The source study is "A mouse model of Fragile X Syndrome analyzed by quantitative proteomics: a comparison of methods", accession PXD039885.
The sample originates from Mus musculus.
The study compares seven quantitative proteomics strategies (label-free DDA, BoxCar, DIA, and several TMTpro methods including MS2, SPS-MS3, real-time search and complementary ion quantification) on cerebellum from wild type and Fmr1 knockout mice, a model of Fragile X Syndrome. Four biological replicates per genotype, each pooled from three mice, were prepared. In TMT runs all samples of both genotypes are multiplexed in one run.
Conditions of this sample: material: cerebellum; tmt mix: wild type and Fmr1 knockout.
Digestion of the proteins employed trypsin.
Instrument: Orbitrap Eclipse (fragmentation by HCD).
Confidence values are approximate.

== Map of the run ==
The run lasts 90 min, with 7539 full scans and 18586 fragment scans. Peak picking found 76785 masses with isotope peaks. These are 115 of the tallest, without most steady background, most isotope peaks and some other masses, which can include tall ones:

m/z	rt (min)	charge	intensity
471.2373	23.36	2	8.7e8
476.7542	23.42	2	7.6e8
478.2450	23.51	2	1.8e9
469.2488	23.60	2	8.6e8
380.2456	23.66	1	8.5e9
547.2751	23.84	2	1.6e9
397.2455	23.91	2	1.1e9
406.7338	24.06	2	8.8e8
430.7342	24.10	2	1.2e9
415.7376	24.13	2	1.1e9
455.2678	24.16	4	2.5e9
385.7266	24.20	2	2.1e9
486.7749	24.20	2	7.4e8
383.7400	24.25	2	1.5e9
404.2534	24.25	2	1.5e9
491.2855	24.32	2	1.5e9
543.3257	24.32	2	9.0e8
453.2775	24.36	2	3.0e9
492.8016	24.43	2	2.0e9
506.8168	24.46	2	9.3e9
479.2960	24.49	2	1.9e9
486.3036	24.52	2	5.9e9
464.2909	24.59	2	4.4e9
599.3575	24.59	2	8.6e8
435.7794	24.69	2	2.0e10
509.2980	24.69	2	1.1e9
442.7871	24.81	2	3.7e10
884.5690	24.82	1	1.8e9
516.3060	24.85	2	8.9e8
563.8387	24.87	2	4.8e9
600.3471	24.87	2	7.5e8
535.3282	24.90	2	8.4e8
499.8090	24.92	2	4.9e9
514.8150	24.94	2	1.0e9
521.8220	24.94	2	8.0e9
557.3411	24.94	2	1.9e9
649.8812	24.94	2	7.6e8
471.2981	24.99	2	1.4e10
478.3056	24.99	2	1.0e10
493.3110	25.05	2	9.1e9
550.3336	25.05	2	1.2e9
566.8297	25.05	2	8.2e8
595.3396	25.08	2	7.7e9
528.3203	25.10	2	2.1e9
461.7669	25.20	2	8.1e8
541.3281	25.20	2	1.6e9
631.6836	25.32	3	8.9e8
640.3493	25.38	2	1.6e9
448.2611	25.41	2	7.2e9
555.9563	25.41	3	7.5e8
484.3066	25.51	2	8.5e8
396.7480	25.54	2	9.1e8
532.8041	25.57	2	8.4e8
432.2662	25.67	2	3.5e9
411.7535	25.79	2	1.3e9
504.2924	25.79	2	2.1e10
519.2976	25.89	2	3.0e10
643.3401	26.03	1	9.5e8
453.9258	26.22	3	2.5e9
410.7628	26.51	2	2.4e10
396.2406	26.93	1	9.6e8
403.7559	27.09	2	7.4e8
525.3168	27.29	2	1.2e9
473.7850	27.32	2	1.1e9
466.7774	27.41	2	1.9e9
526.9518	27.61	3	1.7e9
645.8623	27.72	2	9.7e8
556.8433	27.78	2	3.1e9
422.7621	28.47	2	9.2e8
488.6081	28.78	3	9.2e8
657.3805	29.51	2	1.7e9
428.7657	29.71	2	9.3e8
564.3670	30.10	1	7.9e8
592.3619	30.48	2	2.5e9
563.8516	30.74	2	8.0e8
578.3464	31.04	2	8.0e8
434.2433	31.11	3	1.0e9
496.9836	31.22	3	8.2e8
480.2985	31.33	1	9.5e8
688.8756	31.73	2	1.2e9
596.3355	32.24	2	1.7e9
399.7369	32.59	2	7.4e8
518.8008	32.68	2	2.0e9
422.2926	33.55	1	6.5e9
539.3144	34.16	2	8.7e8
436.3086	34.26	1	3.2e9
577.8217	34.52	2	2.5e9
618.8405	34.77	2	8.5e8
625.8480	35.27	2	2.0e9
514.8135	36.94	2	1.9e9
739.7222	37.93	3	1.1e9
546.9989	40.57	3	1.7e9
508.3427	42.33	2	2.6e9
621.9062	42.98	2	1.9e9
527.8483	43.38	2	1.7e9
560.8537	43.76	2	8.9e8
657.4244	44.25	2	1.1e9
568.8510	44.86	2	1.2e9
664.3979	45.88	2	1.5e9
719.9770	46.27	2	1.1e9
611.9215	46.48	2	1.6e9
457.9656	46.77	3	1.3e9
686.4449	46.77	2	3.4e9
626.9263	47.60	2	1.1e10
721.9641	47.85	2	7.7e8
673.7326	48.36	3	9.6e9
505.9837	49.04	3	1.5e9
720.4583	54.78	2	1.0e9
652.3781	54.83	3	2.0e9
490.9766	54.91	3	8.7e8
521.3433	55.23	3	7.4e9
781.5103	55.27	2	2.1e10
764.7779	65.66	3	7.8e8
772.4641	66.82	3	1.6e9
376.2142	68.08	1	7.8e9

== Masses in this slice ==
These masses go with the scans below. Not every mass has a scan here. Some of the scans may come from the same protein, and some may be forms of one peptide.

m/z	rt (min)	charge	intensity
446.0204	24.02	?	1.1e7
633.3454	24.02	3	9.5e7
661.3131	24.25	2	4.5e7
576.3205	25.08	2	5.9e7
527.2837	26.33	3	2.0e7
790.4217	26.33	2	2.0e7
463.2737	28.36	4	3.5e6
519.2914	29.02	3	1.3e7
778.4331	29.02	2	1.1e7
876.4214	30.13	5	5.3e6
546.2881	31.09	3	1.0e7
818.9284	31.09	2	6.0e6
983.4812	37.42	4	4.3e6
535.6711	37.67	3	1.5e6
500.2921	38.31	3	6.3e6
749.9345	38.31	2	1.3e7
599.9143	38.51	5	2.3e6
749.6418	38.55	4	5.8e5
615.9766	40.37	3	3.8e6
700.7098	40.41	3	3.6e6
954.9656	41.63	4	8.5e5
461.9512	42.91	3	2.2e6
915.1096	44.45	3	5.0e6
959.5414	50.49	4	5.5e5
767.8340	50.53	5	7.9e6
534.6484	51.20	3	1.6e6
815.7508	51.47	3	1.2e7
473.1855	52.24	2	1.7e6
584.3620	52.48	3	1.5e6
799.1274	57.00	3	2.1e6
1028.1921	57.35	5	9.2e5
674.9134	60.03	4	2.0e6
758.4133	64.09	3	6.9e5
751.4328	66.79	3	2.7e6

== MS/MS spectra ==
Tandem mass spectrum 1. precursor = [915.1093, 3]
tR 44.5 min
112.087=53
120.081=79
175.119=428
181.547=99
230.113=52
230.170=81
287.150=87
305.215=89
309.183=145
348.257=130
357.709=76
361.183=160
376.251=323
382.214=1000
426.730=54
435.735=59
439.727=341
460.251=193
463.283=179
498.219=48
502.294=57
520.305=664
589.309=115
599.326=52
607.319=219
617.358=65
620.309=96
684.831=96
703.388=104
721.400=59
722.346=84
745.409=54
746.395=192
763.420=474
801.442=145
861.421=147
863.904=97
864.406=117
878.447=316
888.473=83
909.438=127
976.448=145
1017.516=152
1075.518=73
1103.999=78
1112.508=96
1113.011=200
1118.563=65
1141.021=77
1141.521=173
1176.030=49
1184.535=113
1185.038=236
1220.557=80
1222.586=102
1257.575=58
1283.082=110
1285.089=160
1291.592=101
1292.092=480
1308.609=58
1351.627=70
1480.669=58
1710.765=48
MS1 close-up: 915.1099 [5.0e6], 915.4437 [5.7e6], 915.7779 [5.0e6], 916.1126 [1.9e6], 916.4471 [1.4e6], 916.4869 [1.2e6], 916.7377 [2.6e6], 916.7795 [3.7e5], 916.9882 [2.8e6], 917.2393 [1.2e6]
Sequence: (tmtpro)-ASGPPSSETQEEFVDDFRVGER
Chance of being right: 0.99
From: CAP-Gly domain-containing linker protein 1 (Clip1, Q922J3)
Assigned peaks: 112.087 immonium R-NH3, 120.081 immonium F, 175.119 y1, 230.113 internal TQ, 305.215 cleaved tag, 348.257 a1, 361.183 y3, 376.251 b1, 382.214 y6^2, 439.727 y7^2, 460.251 y4, 463.283 b2, 498.219 internal PPSSE, 502.294 b3-H2O, 520.305 b3, 599.326 y5-NH3, 617.358 b4, 620.309 y10^2, 684.831 y11^2, 745.409 y6-H2O, 746.395 y6-NH3, 763.420 y6, 801.442 b6, 861.421 y7-NH3, 863.904 y14^2, 864.406 y14^2 M+1, 878.447 y7, 888.473 b7, 909.438 parent-NH3^3, 976.448 y8-NH3, 1017.516 b8, 1075.518 y9-NH3, 1103.999 y19-NH3^2, 1112.508 y19^2, 1113.011 y19^2 M+1, 1118.563 b9, 1141.021 y20^2, 1141.521 y20^2 M+1, 1176.030 y21-NH3^2, 1184.535 y21^2, 1185.038 y21^2 M+1, 1222.586 y10-NH3, 1351.627 y11-NH3, 1480.669 y12-NH3

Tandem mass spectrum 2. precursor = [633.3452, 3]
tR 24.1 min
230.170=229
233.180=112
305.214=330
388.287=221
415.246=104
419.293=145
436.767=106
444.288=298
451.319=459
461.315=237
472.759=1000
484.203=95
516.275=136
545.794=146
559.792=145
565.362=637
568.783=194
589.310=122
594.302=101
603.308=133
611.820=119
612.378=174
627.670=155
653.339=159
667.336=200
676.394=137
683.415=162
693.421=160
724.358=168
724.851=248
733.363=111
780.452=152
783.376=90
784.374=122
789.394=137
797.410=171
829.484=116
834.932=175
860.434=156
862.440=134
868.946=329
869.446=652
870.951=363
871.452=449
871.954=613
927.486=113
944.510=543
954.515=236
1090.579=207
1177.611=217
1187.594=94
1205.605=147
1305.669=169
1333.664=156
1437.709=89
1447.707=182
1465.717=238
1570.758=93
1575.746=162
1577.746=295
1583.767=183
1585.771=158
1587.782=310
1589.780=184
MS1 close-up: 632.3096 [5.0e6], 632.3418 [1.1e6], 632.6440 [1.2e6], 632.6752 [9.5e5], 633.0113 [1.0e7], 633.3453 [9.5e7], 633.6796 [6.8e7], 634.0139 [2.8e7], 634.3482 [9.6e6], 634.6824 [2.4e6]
Sequence: (tmtpro)-RPAAEDSSSQNK(tmtpro)
Chance of being right: 0.99
From: Cyclin-dependent kinase inhibitor 1B (Cdkn1b, P46414)
Assigned peaks: 305.214 cleaved tag, 415.246 b5^2, 451.319 y1, 461.315 b1, 472.759 b6^2, 484.203 internal PAAED, 516.275 b7^2, 559.792 b8^2, 565.362 y2, 594.302 b9-H2O^2, 603.308 b9^2, 612.378 b3-NH3, 627.670 parent-NH3^3, 667.336 b10^2, 676.394 y3-NH3, 683.415 b4-NH3, 693.421 y3, 724.358 b11^2, 780.452 y4, 829.484 b5, 927.486 b6-NH3, 944.510 b6, 954.515 y6, 1177.611 a9, 1187.594 b9-H2O, 1205.605 b9, 1305.669 a10, 1333.664 b10, 1437.709 y11, 1447.707 b11

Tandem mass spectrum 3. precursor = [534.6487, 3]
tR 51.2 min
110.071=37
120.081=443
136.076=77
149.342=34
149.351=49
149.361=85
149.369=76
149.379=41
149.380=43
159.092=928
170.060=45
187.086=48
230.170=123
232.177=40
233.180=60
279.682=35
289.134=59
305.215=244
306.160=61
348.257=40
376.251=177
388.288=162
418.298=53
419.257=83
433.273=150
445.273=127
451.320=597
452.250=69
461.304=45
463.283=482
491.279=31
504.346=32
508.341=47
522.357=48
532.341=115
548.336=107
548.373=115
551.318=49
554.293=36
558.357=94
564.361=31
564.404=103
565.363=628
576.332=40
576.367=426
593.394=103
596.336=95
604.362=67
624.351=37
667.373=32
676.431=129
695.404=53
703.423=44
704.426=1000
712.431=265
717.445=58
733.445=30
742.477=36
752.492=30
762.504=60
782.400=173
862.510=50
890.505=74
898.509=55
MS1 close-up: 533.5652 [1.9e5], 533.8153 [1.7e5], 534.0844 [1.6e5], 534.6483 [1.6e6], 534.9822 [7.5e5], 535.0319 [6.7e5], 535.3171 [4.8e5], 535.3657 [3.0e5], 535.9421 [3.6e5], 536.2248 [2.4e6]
Sequence: (tmtpro)-ASLQWFNK(tmtpro)
Chance of being right: 0.99
From: Nuclear envelope pore membrane protein POM 121 (Pom121, Q8K3Z9)
Assigned peaks: 120.081 immonium F, 159.092 immonium W, 305.215 cleaved tag, 348.257 a1, 376.251 b1, 445.273 b2-H2O, 451.320 y1, 463.283 b2, 548.336 y2-NH3, 548.373 a3, 558.357 b3-H2O, 565.363 y2, 576.367 b3, 676.431 a4, 695.404 y3-NH3, 704.426 b4, 712.431 y3, 862.510 a5, 890.505 b5, 898.509 y4

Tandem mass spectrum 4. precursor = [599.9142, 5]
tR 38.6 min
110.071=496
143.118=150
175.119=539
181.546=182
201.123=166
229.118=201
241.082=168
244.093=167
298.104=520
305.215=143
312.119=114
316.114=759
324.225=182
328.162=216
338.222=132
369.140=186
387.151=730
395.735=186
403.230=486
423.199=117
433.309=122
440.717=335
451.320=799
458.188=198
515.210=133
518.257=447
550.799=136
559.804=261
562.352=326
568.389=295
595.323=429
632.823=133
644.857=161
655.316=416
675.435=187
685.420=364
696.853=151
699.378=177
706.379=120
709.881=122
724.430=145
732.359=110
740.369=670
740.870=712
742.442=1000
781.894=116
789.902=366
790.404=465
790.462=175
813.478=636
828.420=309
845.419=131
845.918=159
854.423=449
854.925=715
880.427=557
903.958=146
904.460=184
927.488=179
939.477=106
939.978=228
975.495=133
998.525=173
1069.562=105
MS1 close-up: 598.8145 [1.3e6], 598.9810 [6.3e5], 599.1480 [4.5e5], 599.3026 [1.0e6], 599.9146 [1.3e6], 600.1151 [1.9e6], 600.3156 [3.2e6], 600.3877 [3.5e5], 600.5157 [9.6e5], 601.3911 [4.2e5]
Sequence: K(tmtpro)EIDQEAAVEVSQLRDPQHDLDR
Chance of being right: 0.85
Runners-up: (tmtpro)-KEIDQEAAVEVSQLRDPQHDLDR (0.10)
The fragments leave the site open.
From: Cytochrome b-c1 complex subunit Rieske, mitochondrial (Uqcrfs1, Q9CR68)
Assigned peaks under the best match: 110.071 immonium H, 175.119 y1, 201.123 internal ID-CO, 229.118 internal ID, 244.093 internal DQ, 305.215 cleaved tag, 328.162 y5^2, 338.222 b3^2, 395.735 b4^2, 403.230 y3, 440.717 y7^2, 518.257 y4, 550.799 b7-H2O^2, 559.804 b7^2, 562.352 b2, 595.323 b8^2, 632.823 y10^2, 644.857 b9^2, 655.316 y5, 675.435 b3, 696.853 y11^2, 740.369 y12^2, 740.870 y12^2 M+1, 789.902 y13^2, 790.404 y13^2 M+1, 790.462 b4, 845.419 y14-H2O^2, 845.918 y14-NH3^2, 854.423 y14^2, 854.925 y14^2 M+1, 880.427 y7, 903.958 y15^2, 904.460 y15^2 M+1, 939.477 y16^2, 939.978 y16^2 M+1

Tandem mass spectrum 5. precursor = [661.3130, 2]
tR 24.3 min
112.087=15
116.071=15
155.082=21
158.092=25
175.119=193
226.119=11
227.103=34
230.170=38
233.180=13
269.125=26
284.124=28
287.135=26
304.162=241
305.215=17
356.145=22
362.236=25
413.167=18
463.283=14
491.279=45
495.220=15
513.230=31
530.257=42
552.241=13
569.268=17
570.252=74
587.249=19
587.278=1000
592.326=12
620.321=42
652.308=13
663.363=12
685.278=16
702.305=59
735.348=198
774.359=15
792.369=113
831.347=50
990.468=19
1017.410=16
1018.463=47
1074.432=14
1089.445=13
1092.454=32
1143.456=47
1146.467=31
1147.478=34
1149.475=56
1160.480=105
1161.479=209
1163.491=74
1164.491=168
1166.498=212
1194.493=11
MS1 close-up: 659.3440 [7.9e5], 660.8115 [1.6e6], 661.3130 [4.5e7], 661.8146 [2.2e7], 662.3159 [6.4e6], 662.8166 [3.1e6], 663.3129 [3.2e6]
Sequence: (tmtpro)-GEEDGPEER
Chance of being right: 0.99
From: Heterogeneous nuclear ribonucleoprotein U-like protein 2 (Hnrnpul2, Q00PI9)
Assigned peaks: 112.087 immonium R-NH3, 155.082 internal GP, 158.092 y1-NH3, 175.119 y1, 227.103 internal PE, 284.124 internal GPE, 287.135 y2-NH3, 304.162 y2, 305.215 cleaved tag, 356.145 internal PEE, 362.236 b1, 413.167 internal GPEE, 463.283 a2, 491.279 b2, 513.230 y4-NH3, 530.257 y4, 569.268 y5-H2O, 570.252 y5-NH3, 587.278 y5, 592.326 a3, 620.321 b3, 652.308 parent-H2O^2, 685.278 y6-NH3, 702.305 y6, 735.348 b4, 774.359 b5-H2O, 792.369 b5, 831.347 y7, 990.468 a7, 1018.463 b7

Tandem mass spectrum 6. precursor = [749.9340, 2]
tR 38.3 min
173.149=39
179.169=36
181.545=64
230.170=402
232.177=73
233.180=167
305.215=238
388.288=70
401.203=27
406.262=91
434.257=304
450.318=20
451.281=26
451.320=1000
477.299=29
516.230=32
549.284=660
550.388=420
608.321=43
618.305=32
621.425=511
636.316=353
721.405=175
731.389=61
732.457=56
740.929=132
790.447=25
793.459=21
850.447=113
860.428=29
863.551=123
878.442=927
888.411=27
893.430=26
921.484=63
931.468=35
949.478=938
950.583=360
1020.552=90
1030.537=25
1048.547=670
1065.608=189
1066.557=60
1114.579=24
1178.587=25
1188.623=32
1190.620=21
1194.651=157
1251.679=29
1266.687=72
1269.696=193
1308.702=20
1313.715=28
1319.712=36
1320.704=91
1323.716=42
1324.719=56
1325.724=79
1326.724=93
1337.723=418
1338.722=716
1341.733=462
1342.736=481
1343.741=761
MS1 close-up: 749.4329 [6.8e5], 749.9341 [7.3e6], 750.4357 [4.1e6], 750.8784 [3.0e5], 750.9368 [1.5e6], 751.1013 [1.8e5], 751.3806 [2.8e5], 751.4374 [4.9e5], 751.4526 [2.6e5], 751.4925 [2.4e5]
Sequence: (tmtpro)-EDSLEAVK(tmtpro)
Chance of being right: 0.99
From: CAP-Gly domain-containing linker protein 1 (Clip1, Q922J3)
Assigned peaks: 305.215 cleaved tag, 401.203 internal SLEA, 406.262 a1, 434.257 b1, 451.320 y1, 549.284 b2, 550.388 y2, 608.321 a3, 618.305 b3-H2O, 621.425 y3, 636.316 b3, 731.389 b4-H2O, 732.457 y4-H2O, 740.929 parent-H2O^2, 850.447 a5, 860.428 b5-H2O, 863.551 y5, 878.442 b5, 921.484 a6, 931.468 b6-H2O, 949.478 b6, 950.583 y6, 1020.552 a7, 1030.537 b7-H2O, 1048.547 b7, 1065.608 y7

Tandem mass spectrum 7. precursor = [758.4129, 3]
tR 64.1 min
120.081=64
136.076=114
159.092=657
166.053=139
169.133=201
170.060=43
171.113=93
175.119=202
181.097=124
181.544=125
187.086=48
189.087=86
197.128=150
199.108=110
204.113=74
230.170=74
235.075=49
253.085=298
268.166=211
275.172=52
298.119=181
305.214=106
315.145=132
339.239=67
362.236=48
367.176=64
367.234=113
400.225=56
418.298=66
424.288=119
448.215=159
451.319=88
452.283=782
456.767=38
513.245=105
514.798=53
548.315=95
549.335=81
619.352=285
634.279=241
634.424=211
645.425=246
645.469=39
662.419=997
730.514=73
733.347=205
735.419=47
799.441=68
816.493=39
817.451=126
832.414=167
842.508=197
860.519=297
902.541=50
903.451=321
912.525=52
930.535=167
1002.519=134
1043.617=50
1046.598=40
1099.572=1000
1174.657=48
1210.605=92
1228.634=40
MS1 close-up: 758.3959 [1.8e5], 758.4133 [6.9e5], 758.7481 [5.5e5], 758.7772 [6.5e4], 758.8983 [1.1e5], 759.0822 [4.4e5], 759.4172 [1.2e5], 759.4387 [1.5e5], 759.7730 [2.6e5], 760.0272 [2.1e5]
Sequence: (tmtpro)-FPLPTWQPVAVVGEGTDR
Chance of being right: 0.99
From: Adenine nucleotide translocase lysine N-methyltransferase (Antkmt, Q501J2)
Assigned peaks: 120.081 immonium F, 159.092 immonium W, 169.133 internal PV-CO, 171.113 internal VA, 175.119 y1, 181.097 internal PT-H2O, 197.128 internal PV, 199.108 internal PT, 268.166 internal PVA, 305.214 cleaved tag, 315.145 internal WQ, 367.176 y7^2, 367.234 internal PVAV, 424.288 a1, 448.215 y4, 452.283 b1, 513.245 internal PTWQ, 549.335 b2, 634.279 y6, 634.424 a3, 662.419 b3, 733.347 y7, 832.414 y8, 842.508 b5-H2O, 860.519 b5, 903.451 y9, 1002.519 y10, 1046.598 b6, 1099.572 y11, 1174.657 b7, 1210.605 y12-NH3

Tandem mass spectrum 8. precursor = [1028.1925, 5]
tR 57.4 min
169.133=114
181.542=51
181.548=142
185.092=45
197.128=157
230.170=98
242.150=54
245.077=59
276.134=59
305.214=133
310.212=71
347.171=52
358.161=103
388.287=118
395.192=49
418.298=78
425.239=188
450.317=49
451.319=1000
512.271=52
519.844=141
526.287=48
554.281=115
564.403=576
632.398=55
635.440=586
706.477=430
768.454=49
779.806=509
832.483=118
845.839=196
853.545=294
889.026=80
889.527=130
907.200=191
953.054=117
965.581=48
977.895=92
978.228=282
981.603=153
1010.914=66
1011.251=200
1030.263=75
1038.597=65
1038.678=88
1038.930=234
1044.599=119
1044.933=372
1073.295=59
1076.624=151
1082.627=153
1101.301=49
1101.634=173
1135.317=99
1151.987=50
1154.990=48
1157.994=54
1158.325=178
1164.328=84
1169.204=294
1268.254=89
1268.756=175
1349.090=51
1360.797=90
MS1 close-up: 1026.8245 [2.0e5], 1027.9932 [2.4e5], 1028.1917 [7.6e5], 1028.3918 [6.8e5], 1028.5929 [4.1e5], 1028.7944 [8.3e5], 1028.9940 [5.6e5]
Sequence: (tmtpro)-ITSK(tmtpro)PQGTNQIQK(tmtpro)PTPSPDVTIGTSPVLDEIQFAALK(tmtpro)
Chance of being right: 0.99
From: SURP and G-patch domain-containing protein 2 (Sugp2, Q8CH09)
Assigned peaks: 169.133 internal PV-CO, 185.092 internal PS, 197.128 internal PV, 242.150 internal QI, 245.077 internal DE, 276.134 internal QF, 305.214 cleaved tag, 310.212 internal PVL, 347.171 internal QFA, 358.161 internal LDE, 418.298 b1, 425.239 internal PVLD, 451.319 y1, 519.844 b4^2, 526.287 internal PDVTI, 554.281 internal PVLDE, 564.403 y2, 632.398 b6^2, 635.440 y3, 706.477 y4, 768.454 b9^2, 779.806 b13^3, 832.483 b10^2, 845.839 b15^3, 853.545 y5, 889.026 b11^2, 889.527 b11^2 M+1, 907.200 b17^3, 953.054 b12^2, 977.895 b19^3, 978.228 b19^3 M+1, 981.603 y6, 1010.914 b20^3, 1011.251 b20^3 M+1, 1038.678 b4, 1044.599 b21^3, 1044.933 b21^3 M+1, 1101.301 b23^3, 1101.634 b23^3 M+1, 1169.204 b13^2, 1268.254 b15^2, 1268.756 b15^2 M+1

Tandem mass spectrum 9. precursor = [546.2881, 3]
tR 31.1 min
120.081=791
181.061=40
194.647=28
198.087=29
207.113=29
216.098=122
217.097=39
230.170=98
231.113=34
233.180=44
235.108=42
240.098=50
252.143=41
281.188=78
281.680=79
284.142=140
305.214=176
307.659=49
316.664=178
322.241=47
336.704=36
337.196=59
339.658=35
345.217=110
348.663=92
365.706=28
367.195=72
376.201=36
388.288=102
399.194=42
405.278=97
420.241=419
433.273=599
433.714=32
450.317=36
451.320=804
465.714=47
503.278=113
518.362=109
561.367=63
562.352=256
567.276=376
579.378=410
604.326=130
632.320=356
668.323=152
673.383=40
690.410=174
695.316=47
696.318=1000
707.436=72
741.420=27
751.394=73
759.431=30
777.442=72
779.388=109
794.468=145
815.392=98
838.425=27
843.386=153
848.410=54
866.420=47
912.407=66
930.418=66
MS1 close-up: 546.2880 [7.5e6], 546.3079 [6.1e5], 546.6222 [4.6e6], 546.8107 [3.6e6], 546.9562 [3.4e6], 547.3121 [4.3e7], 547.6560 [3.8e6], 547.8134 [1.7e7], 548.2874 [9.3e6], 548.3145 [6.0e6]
Sequence: (tmtpro)-DM(ox)EFSQQK(tmtpro)
Chance of being right: 0.99
From: SURP and G-patch domain-containing protein 2 (Sugp2, Q8CH09)
Assigned peaks: 120.081 immonium F, 198.087 internal SQ-H2O, 207.113 internal FS-CO, 216.098 internal SQ, 217.097 internal FS-H2O, 235.108 internal FS, 281.680 y2-NH3^2, 305.214 cleaved tag, 420.241 b1, 451.320 y1, 503.278 b2-CH4SO, 561.367 y2-H2O, 562.352 y2-NH3, 567.276 b2, 579.378 y2, 632.320 b3-CH4SO, 668.323 a3, 690.410 y3-NH3, 696.318 b3, 707.436 y3, 777.442 y4-NH3, 779.388 b4-CH4SO, 794.468 y4, 815.392 a4, 843.386 b4, 866.420 b5-CH4SO, 912.407 b5-H2O, 930.418 b5

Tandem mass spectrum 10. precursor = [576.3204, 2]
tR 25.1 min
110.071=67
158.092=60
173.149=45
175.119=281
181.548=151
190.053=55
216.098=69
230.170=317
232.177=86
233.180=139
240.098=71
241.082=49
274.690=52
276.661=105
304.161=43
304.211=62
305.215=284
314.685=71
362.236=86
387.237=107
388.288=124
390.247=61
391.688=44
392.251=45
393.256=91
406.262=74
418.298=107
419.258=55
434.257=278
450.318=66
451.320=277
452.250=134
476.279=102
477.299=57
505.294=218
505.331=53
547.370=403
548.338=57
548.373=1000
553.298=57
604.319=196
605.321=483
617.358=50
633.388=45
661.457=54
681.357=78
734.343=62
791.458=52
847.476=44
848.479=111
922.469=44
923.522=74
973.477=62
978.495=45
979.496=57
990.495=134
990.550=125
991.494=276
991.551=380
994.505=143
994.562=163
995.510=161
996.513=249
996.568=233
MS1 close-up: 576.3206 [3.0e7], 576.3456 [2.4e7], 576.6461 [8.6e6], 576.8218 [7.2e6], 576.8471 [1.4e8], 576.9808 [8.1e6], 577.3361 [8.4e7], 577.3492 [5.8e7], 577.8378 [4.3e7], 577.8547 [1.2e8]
Sequence: (tmtpro)-LSQSQER
Chance of being right: 0.75
Runners-up: (tmtpro)-LSSGQAER (0.15)
Another sequence also explains some of the peaks.
From: Nucleoprotein TPR (Tpr, F6ZDS4), if the peptide is right
Assigned peaks under the best match: 158.092 y1-NH3, 175.119 y1, 304.161 y2, 305.215 cleaved tag, 418.298 b1, 505.331 b2, 633.388 b3, 734.343 y6, 848.479 b5

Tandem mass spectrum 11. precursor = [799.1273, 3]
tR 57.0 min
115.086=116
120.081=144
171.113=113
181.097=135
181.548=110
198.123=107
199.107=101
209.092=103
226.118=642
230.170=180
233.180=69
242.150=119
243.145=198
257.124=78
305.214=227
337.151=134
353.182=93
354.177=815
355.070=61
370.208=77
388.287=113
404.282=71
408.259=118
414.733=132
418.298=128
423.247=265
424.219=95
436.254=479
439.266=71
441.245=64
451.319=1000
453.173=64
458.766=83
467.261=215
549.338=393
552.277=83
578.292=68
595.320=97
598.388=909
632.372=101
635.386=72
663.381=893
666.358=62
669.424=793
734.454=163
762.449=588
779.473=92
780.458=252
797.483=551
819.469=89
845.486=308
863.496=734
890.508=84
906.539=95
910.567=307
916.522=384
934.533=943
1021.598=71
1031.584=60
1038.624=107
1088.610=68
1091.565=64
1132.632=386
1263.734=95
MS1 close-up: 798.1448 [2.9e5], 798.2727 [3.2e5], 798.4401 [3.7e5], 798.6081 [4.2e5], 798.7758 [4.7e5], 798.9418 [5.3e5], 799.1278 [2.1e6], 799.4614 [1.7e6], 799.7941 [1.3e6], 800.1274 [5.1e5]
Sequence: (tmtpro)-MLNVTAPTPQQLQAFK(tmtpro)
Chance of being right: 0.99
From: Serine/threonine-protein kinase B-raf (Braf, P28028)
Assigned peaks: 120.081 immonium F, 171.113 internal PT-CO, 181.097 internal PT-H2O, 198.123 internal PQ-CO, 199.107 internal PT, 226.118 internal PQ, 242.150 internal QL, 257.124 internal QQ, 305.214 cleaved tag, 354.177 internal PQQ, 370.208 internal QQL, 408.259 a1, 424.219 internal PTPQ, 436.254 b1, 441.245 internal QLQA, 451.319 y1, 467.261 internal PQQL, 549.338 b2, 552.277 internal PTPQQ, 595.320 internal PQQLQ, 598.388 y2, 632.372 y8^2, 635.386 a3, 663.381 b3, 666.358 internal PQQLQA, 669.424 y3, 734.454 a4, 762.449 b4, 779.473 y4-H2O, 780.458 y4-NH3, 797.483 y4, 845.486 b5-H2O, 863.496 b5, 906.539 a6, 910.567 y5, 916.522 b6-H2O, 934.533 b6, 1021.598 y6-NH3, 1031.584 b7, 1038.624 y6, 1132.632 b8, 1263.734 y8

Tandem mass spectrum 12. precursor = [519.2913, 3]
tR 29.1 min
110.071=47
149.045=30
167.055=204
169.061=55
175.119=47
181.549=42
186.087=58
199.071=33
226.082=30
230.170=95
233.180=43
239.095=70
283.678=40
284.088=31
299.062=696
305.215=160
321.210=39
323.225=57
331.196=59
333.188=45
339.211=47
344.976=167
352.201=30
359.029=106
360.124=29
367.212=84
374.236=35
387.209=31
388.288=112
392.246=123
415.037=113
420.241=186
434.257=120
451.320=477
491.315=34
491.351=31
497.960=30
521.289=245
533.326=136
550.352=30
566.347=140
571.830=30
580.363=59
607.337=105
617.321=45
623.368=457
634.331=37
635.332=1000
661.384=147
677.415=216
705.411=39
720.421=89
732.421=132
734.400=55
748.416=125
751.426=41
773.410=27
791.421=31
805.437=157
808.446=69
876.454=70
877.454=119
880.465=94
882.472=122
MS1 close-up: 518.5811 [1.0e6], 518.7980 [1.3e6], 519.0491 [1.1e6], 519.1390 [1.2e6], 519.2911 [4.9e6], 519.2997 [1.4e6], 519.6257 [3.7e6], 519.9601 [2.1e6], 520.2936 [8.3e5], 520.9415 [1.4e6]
Sequence: (tmtpro)-SENLGQGDK(tmtpro)
Chance of being right: 0.99
From: Replication protein A 70 kDa DNA-binding subunit (Rpa1, Q8VEE4)
Assigned peaks: 186.087 internal GQ, 283.678 y2^2, 305.215 cleaved tag, 367.212 y4-H2O^2, 392.246 b1, 451.320 y1, 521.289 b2, 566.347 y2, 607.337 a3, 617.321 b3-H2O, 623.368 y3, 635.332 b3, 720.421 a4, 734.400 y4-NH3, 748.416 b4, 751.426 y4, 791.421 y5-NH3, 805.437 b5, 808.446 y5

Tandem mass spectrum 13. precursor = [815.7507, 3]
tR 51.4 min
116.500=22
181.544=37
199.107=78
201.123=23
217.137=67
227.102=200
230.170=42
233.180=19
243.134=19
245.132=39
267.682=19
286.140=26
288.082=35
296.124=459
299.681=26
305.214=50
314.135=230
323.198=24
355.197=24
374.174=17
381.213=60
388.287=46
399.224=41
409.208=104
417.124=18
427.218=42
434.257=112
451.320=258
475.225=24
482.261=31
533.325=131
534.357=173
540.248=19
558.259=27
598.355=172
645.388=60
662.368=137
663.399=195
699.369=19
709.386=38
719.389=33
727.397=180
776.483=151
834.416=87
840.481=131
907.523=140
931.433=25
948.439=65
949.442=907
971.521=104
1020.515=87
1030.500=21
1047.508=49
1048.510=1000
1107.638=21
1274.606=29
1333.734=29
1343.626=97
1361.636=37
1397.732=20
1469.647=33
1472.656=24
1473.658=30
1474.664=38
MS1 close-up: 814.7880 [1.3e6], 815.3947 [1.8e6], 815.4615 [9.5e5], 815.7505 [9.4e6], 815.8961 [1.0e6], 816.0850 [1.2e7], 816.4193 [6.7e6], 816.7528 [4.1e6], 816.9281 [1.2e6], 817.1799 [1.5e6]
Sequence: (tmtpro)-EVEGDDVPESIMLEM(ox)K(tmtpro)
Chance of being right: 0.99
From: Heterogeneous nuclear ribonucleoprotein U-like protein 2 (Hnrnpul2, Q00PI9)
Assigned peaks: 199.107 internal PE-CO, 201.123 internal SI, 217.137 internal IM-CO, 227.102 internal PE, 243.134 internal LE, 245.132 internal IM, 267.682 y2-CH4SO^2, 286.140 internal VEG, 288.082 internal GDD, 296.124 internal PES-H2O, 299.681 y2^2, 305.214 cleaved tag, 314.135 internal PES, 355.197 y3-H2O^2, 374.174 internal MLE, 417.124 internal EGDD, 427.218 internal PESI, 434.257 b1, 451.320 y1, 533.325 b2, 534.357 y2-CH4SO, 558.259 internal PESIM, 598.355 y2, 662.368 b3, 663.399 y3-CH4SO, 699.369 y9^2, 709.386 y3-H2O, 719.389 b4, 727.397 y3, 776.483 y4-CH4SO, 834.416 b5, 840.481 y4, 907.523 y5-CH4SO, 931.433 b6-H2O, 949.442 b6, 971.521 y5, 1020.515 a7, 1030.500 b7-H2O, 1048.510 b7, 1107.638 y7-CH4SO, 1274.606 b9, 1333.734 y9-CH4SO, 1343.626 b10-H2O, 1361.636 b10, 1397.732 y9

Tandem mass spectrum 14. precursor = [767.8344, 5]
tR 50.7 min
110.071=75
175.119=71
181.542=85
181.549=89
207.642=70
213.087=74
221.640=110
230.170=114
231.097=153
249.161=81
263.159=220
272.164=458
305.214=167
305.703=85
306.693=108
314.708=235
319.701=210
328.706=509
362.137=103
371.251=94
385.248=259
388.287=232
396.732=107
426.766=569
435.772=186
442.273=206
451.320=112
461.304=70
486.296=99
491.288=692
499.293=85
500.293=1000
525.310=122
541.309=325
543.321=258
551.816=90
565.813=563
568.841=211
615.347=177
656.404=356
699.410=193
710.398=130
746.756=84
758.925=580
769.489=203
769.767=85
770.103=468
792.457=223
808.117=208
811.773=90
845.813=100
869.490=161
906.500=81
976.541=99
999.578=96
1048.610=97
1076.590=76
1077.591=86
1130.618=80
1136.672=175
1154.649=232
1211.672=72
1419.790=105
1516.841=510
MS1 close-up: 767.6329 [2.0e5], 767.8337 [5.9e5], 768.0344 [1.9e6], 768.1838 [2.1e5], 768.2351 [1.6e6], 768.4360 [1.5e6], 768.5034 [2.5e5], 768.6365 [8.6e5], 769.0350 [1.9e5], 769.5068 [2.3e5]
Sequence: (tmtpro)-HTLITEMVALNPDFK(tmtpro)PPADYK(tmtpro)PPATR
Chance of being right: 0.99
From: Splicing factor 1 (Sf1, Q64213)
Assigned peaks: 110.071 immonium H, 175.119 y1, 213.087 internal PD, 221.640 b1^2, 231.097 internal TE, 263.159 b2-H2O^2, 272.164 b2^2, 305.214 cleaved tag, 319.701 b3-H2O^2, 328.706 b3^2, 362.137 internal TEM, 385.248 b4^2, 426.766 b5-H2O^2, 435.772 b5^2, 442.273 b1, 491.288 b6-H2O^2, 500.293 b6^2, 525.310 b2-H2O, 541.309 y5, 543.321 b2, 565.813 b7^2, 568.841 y7^2, 615.347 b8^2, 656.404 b3, 699.410 y13^3, 710.398 y10^2, 758.925 y11^2, 769.489 b4, 770.103 y15^3, 792.457 internal PDFK(tmtpro), 808.117 y16^3, 845.813 y17^3, 869.490 y18^3, 976.541 internal PPADYK(tmtpro), 999.578 b6, 1048.610 y13^2, 1130.618 b7, 1136.672 y7, 1154.649 y15^2, 1211.672 y16^2, 1419.790 y10, 1516.841 y11

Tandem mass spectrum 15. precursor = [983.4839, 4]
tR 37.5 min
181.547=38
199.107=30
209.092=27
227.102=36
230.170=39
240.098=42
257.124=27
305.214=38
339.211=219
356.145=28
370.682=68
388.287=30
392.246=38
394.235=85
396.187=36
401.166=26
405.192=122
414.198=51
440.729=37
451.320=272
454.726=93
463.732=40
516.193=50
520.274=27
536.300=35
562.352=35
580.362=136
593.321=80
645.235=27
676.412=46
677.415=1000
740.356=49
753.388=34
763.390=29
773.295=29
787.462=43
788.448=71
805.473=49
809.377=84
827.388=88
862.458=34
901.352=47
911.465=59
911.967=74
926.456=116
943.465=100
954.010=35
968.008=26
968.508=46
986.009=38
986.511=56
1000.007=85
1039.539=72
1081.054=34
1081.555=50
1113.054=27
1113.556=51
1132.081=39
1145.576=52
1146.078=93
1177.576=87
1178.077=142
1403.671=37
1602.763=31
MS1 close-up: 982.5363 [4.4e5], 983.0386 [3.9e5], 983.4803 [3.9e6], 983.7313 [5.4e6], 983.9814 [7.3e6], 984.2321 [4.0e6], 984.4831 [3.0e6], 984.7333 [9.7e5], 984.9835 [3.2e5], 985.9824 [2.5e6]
Sequence: (tmtpro)-SGSGM(ox)SVISSSSVDQRLPEEPSSEDEQQPEK(tmtpro)
Chance of being right: 0.99
From: Intersectin-1 (Itsn1, Q9Z0R4)
Assigned peaks: 199.107 internal PE-CO, 209.092 internal PE-H2O, 227.102 internal PE, 257.124 internal QQ, 305.214 cleaved tag, 339.211 y3^2, 356.145 internal PEE, 392.246 b1, 394.235 y4-H2O^2, 401.166 internal EPSS, 451.320 y1, 516.193 internal PSSED, 536.300 b3, 562.352 y2-H2O, 580.362 y2, 593.321 b4, 645.235 internal PSSEDE, 677.415 y3, 740.356 b5, 763.390 b6-CH4SO, 787.462 y4-H2O, 788.448 y4-NH3, 805.473 y4, 809.377 b6-H2O, 827.388 b6, 862.458 b7-CH4SO, 926.456 b7, 943.465 b16^2, 1000.007 b17^2, 1039.539 b8, 1113.054 b19^2, 1113.556 b19^2 M+1, 1177.576 b20^2, 1178.077 b20^2 M+1

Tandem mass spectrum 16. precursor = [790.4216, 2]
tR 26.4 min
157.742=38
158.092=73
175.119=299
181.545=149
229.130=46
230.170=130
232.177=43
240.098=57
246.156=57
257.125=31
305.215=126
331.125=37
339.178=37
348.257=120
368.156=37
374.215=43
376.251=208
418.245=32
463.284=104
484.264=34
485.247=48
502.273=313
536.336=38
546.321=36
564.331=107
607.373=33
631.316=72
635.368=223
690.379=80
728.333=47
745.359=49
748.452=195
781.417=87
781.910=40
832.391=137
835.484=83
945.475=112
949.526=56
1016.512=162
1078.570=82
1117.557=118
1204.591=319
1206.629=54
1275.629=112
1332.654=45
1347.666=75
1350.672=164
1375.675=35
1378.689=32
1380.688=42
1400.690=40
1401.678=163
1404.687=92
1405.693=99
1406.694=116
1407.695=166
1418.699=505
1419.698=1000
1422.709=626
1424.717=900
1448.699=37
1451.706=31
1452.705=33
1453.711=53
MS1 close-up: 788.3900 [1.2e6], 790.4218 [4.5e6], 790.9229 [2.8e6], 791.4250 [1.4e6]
Sequence: (tmtpro)-ASTALSNEQQAR
Chance of being right: 0.99
From: Nucleoprotein TPR (Tpr, F6ZDS4)
Assigned peaks: 158.092 y1-NH3, 175.119 y1, 229.130 y2-NH3, 246.156 y2, 305.215 cleaved tag, 331.125 internal SNE, 348.257 a1, 374.215 y3, 376.251 b1, 463.284 b2, 484.264 y4-H2O, 485.247 y4-NH3, 502.273 y4, 536.336 a3, 546.321 b3-H2O, 564.331 b3, 607.373 a4, 631.316 y5, 635.368 b4, 728.333 y6-NH3, 745.359 y6, 748.452 b5, 781.417 parent-H2O^2, 781.910 parent-NH3^2, 832.391 y7, 835.484 b6, 945.475 y8, 949.526 b7, 1016.512 y9, 1078.570 b8, 1117.557 y10, 1204.591 y11, 1206.629 b9

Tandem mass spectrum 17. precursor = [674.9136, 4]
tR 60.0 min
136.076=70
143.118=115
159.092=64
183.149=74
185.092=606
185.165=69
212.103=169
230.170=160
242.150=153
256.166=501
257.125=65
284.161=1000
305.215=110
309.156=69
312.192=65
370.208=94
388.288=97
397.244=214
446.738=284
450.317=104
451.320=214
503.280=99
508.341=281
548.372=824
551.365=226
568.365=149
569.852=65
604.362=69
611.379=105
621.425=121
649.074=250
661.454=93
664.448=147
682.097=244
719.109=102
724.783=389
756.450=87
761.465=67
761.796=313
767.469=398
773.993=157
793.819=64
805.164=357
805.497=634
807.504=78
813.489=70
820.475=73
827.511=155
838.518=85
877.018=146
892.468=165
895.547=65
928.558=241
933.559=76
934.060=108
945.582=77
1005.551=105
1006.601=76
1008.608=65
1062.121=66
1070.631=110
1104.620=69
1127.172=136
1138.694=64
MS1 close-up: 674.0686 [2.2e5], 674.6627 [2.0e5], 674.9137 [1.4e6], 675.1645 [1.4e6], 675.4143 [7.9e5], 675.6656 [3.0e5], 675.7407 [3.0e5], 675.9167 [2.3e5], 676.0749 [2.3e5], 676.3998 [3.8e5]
Sequence: (ac)-AAVLQQVLERPELNK(tmtpro)LPK(tmtpro)
Chance of being right: 0.99
From: Nucleoprotein TPR (Tpr, F6ZDS4)
Assigned peaks: 185.092 b2, 242.150 internal LQ, 256.166 a3, 257.125 internal QQ, 284.161 b3, 305.215 cleaved tag, 370.208 internal LQQ, 397.244 b4, 451.320 y1, 548.372 y2, 568.365 y9^3, 611.379 y10^3, 649.074 y11^3, 661.454 y3, 682.097 y12^3, 724.783 y13^3, 767.469 y14^3, 773.993 y8^2, 805.164 y15^3, 805.497 y15^3 M+1

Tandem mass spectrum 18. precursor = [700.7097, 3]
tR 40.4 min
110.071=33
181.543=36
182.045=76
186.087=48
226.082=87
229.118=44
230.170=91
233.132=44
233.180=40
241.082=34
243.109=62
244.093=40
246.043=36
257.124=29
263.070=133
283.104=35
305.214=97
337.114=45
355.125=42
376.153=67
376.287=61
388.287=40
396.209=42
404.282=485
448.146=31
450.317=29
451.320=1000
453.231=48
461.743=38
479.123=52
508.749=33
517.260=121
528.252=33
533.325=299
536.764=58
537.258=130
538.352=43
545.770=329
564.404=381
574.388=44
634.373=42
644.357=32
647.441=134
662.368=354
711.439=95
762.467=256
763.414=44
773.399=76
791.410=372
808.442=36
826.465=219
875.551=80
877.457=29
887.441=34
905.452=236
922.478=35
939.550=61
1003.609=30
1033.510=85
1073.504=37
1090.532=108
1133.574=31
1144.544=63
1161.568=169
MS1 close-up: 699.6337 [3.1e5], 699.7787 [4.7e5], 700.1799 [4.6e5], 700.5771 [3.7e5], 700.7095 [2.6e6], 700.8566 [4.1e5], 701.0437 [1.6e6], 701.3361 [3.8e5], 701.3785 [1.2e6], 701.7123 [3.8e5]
Sequence: (tmtpro)-VEEENQGAIDM(ox)IK(tmtpro)
Chance of being right: 0.99
From: Cytospin-B (Specc1, Q5SXY1)
Assigned peaks: 186.087 internal QG, 226.082 internal EN-H2O, 229.118 internal ID, 243.109 internal NQ, 244.093 internal EN, 257.124 internal QGA, 263.070 internal DM(ox), 305.214 cleaved tag, 376.153 internal IDM(ox), 376.287 a1, 404.282 b1, 451.320 y1, 533.325 b2, 564.404 y2, 634.373 a3, 644.357 b3-H2O, 647.441 y3-CH4SO, 662.368 b3, 711.439 y3, 762.467 y4-CH4SO, 763.414 a4, 773.399 b4-H2O, 791.410 b4, 826.465 y4, 875.551 y5-CH4SO, 877.457 a5, 887.441 b5-H2O, 905.452 b5, 939.550 y5, 1003.609 y7-CH4SO, 1033.510 b6, 1073.504 b7-NH3, 1090.532 b7, 1133.574 a8, 1144.544 b8-NH3, 1161.568 b8

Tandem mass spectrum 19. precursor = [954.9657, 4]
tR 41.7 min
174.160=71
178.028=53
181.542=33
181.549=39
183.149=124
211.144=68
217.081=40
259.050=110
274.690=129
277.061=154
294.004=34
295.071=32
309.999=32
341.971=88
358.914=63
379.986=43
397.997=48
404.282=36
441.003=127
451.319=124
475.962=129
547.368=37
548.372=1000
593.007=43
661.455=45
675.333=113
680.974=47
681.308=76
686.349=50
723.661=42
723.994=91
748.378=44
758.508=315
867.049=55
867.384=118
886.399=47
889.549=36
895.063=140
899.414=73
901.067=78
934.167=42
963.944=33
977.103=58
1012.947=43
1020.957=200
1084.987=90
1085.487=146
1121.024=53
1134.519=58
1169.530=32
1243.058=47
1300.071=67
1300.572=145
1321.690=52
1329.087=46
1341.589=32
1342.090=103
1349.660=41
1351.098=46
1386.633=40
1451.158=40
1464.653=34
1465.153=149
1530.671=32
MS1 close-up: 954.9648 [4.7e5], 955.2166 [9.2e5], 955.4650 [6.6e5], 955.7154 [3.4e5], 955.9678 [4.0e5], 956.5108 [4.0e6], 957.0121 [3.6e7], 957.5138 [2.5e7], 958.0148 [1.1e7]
Sequence: (tmtpro)-RTREEEEDSTMEAGDQVSEDTVEMPLPK(tmtpro)
Chance of being right: 0.90
From: Nucleoprotein TPR (Tpr, F6ZDS4)
Assigned peaks: 183.149 internal PL-CO, 211.144 internal PL, 217.081 internal SE, 274.690 y2^2, 451.319 y1, 548.372 y2, 661.455 y3, 675.333 b8^2, 680.974 b15^3, 681.308 b15^3 M+1, 723.661 b16^3, 723.994 b16^3 M+1, 758.508 y4, 867.049 b20^3, 867.384 b20^3 M+1, 889.549 y5, 899.414 b12^2, 1020.957 b15^2, 1084.987 b16^2, 1085.487 b16^2 M+1, 1134.519 b17^2, 1169.530 b18-NH3^2, 1300.071 b20^2, 1300.572 b20^2 M+1, 1341.589 b21-H2O^2, 1342.090 b21-NH3^2, 1349.660 b8, 1464.653 b23^2

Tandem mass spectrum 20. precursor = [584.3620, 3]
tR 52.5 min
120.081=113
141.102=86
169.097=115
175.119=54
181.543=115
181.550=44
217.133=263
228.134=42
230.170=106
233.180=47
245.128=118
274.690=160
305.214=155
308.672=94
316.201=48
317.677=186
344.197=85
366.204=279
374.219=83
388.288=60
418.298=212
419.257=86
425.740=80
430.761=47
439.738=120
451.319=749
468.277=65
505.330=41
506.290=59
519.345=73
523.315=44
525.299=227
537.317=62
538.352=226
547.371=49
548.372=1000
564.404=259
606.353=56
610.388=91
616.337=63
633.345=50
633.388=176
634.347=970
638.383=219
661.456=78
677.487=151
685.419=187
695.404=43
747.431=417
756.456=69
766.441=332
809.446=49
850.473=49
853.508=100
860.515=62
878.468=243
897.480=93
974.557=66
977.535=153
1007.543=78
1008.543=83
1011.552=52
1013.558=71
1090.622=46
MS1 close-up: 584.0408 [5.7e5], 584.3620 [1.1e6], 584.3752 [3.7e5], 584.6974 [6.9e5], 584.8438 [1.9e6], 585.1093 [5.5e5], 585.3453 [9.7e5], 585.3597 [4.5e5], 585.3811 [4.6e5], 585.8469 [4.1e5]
Sequence: (tmtpro)-NSQPFVLLPK(tmtpro)
Chance of being right: 0.99
From: Protein Niban 1 (Niban1, Q3UW53)
Assigned peaks: 120.081 immonium F, 274.690 y2^2, 305.214 cleaved tag, 344.197 internal PFV, 419.257 b1, 451.319 y1, 506.290 b2, 548.372 y2, 606.353 a3, 616.337 b3-H2O, 634.347 b3, 661.456 y3, 850.473 a5, 878.468 b5, 977.535 b6, 1090.622 b7
Further peaks fit a co-eluting peptide: (tmtpro)-YGIQMPAFSK(tmtpro) [z=3] - 525.299 b2, 538.352 y2, 638.383 b3, 685.419 y3, 756.456 y4, 766.441 b4, 853.508 y5, 897.480 b5

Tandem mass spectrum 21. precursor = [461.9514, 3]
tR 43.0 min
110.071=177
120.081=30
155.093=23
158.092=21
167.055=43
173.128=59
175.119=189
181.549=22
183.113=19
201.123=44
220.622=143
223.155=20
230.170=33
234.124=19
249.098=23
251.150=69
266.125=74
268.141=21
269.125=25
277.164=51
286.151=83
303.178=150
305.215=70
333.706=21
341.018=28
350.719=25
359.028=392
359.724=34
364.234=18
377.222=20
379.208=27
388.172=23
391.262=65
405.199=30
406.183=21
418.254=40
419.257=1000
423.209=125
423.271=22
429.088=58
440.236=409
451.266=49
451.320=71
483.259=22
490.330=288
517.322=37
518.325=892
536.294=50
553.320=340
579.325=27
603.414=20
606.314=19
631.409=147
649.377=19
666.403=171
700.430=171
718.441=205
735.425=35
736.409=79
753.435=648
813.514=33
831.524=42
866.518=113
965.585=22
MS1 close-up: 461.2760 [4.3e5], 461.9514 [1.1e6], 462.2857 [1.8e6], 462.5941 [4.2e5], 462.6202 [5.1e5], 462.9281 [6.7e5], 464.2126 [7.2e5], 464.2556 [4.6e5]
Sequence: (tmtpro)-NVLSLLHQR
Chance of being right: 0.99
From: Peroxisomal membrane protein PMP34 (Slc25a17, O70579)
Assigned peaks: 110.071 immonium H, 158.092 y1-NH3, 173.128 internal LS-CO, 175.119 y1, 183.113 internal LS-H2O, 201.123 internal LS, 220.622 y3^2, 223.155 internal LH-CO, 251.150 internal LH, 266.125 internal HQ, 277.164 y4^2, 286.151 y2-NH3, 303.178 y2, 305.215 cleaved tag, 333.706 y5^2, 364.234 internal LLH, 377.222 y6^2, 379.208 internal LHQ, 391.262 a1, 419.257 b1, 423.209 y3-NH3, 440.236 y3, 451.266 internal SLLH, 490.330 a2, 518.325 b2, 536.294 y4-NH3, 553.320 y4, 603.414 a3, 631.409 b3, 649.377 y5-NH3, 666.403 y5, 700.430 b4-H2O, 718.441 b4, 735.425 y6-H2O, 736.409 y6-NH3, 753.435 y6, 813.514 b5-H2O, 831.524 b5, 866.518 y7, 965.585 y8

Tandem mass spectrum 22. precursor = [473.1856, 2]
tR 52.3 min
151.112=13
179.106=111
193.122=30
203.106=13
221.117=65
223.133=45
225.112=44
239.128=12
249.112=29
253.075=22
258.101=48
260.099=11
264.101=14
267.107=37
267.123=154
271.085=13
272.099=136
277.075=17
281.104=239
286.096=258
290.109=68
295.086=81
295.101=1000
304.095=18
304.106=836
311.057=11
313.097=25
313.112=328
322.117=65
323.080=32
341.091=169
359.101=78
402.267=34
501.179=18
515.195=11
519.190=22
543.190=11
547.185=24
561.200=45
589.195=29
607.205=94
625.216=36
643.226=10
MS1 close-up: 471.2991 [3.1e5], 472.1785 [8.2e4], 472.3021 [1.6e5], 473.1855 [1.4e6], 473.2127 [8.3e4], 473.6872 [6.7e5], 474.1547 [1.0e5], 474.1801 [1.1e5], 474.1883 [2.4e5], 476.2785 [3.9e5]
Sequence: no reliable match

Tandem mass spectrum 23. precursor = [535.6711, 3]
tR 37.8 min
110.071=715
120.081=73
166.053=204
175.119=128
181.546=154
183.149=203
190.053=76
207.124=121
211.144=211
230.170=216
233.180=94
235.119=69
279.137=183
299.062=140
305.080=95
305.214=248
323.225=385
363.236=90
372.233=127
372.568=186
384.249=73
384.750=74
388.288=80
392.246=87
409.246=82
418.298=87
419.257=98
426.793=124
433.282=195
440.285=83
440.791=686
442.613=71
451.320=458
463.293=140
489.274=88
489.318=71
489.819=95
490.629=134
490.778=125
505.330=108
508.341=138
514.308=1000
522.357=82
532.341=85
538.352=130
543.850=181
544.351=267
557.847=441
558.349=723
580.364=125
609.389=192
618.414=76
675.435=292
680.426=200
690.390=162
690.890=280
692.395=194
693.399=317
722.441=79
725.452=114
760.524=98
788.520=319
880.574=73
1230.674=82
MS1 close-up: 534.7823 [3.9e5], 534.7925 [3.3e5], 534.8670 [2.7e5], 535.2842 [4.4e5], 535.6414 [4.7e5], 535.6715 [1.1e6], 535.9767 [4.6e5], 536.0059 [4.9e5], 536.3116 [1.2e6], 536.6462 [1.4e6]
Sequence: (tmtpro)-SILGLHAASK(tmtpro)
Chance of being right: 0.99
From: Histone-lysine N-methyltransferase EHMT1 (Ehmt1, Q5DW34)
Assigned peaks: 110.071 immonium H, 305.214 cleaved tag, 392.246 b1, 409.246 y5^2, 451.320 y1, 463.293 b6^2, 505.330 b2, 538.352 y2, 609.389 y3, 618.414 b3, 675.435 b4, 680.426 y4, 760.524 a5, 788.520 b5

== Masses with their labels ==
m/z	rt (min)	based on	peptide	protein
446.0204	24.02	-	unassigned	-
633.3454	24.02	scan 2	(tmtpro)-RPAAEDSSSQNK(tmtpro)	Cdkn1b
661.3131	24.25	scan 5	(tmtpro)-GEEDGPEER	Hnrnpul2
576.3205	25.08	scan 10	(tmtpro)-LSQSQER (uncertain)	Tpr, if the peptide is right
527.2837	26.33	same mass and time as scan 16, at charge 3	(tmtpro)-ASTALSNEQQAR	Tpr
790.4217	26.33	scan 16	(tmtpro)-ASTALSNEQQAR	Tpr
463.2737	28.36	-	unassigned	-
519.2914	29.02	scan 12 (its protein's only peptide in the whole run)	(tmtpro)-SENLGQGDK(tmtpro)	Rpa1 (rests on one peptide)
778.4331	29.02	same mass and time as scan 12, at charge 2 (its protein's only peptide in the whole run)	(tmtpro)-SENLGQGDK(tmtpro)	Rpa1 (rests on one peptide)
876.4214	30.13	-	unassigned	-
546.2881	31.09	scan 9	(tmtpro)-DM(ox)EFSQQK(tmtpro)	Sugp2
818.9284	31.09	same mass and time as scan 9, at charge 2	(tmtpro)-DM(ox)EFSQQK(tmtpro)	Sugp2
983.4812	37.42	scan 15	(tmtpro)-SGSGM(ox)SVISSSSVDQRLPEEPSSEDEQQPEK(tmtpro)	Itsn1
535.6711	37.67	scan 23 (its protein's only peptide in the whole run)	(tmtpro)-SILGLHAASK(tmtpro)	Ehmt1 (rests on one peptide)
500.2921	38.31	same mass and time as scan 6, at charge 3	(tmtpro)-EDSLEAVK(tmtpro)	Clip1
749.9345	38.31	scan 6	(tmtpro)-EDSLEAVK(tmtpro)	Clip1
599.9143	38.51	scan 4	K(tmtpro)EIDQEAAVEVSQLRDPQHDLDR (site uncertain)	Uqcrfs1
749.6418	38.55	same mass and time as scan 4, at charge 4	K(tmtpro)EIDQEAAVEVSQLRDPQHDLDR (site uncertain)	Uqcrfs1
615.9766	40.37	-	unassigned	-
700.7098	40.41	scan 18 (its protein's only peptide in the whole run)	(tmtpro)-VEEENQGAIDM(ox)IK(tmtpro)	Specc1 (rests on one peptide)
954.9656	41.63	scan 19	(tmtpro)-RTREEEEDSTMEAGDQVSEDTVEMPLPK(tmtpro)	Tpr
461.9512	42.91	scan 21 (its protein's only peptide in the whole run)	(tmtpro)-NVLSLLHQR	Slc25a17 (rests on one peptide)
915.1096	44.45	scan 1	(tmtpro)-ASGPPSSETQEEFVDDFRVGER	Clip1
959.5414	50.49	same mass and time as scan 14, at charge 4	(tmtpro)-HTLITEMVALNPDFK(tmtpro)PPADYK(tmtpro)PPATR	Sf1
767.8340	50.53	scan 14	(tmtpro)-HTLITEMVALNPDFK(tmtpro)PPADYK(tmtpro)PPATR	Sf1
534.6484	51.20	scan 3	(tmtpro)-ASLQWFNK(tmtpro)	Pom121
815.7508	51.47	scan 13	(tmtpro)-EVEGDDVPESIMLEM(ox)K(tmtpro)	Hnrnpul2
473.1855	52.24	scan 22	unassigned	-
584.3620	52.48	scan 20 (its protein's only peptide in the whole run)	(tmtpro)-NSQPFVLLPK(tmtpro)	Niban1 (rests on one peptide)
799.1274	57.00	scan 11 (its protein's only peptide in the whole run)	(tmtpro)-MLNVTAPTPQQLQAFK(tmtpro)	Braf (rests on one peptide)
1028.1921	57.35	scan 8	(tmtpro)-ITSK(tmtpro)PQGTNQIQK(tmtpro)PTPSPDVTIGTSPVLDEIQFAALK(tmtpro)	Sugp2
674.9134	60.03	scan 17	(ac)-AAVLQQVLERPELNK(tmtpro)LPK(tmtpro)	Tpr
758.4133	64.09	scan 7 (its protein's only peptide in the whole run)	(tmtpro)-FPLPTWQPVAVVGEGTDR	Antkmt (rests on one peptide)
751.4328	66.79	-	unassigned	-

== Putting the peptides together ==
- Scans 1 and 6: 2 peptides of CAP-Gly domain-containing linker protein 1 (Clip1, Q922J3). These scans cover residues 42-63 and 660-667 of its 1391 residues.
- Scans 5 and 13: 2 peptides of Heterogeneous nuclear ribonucleoprotein U-like protein 2 (Hnrnpul2, Q00PI9). These scans cover residues 150-158 and 576-591 of its 745 residues.
- Scans 8 and 9: 2 peptides of SURP and G-patch domain-containing protein 2 (Sugp2, Q8CH09). These scans cover residues 251-287 and 986-993 of its 1067 residues.
- Scans 16, 17 and 19: 3 peptides of Nucleoprotein TPR (Tpr, F6ZDS4). These scans cover residues 76-93, 1128-1139 and 1900-1927 of its 2431 residues. Scan 10 may belong here too.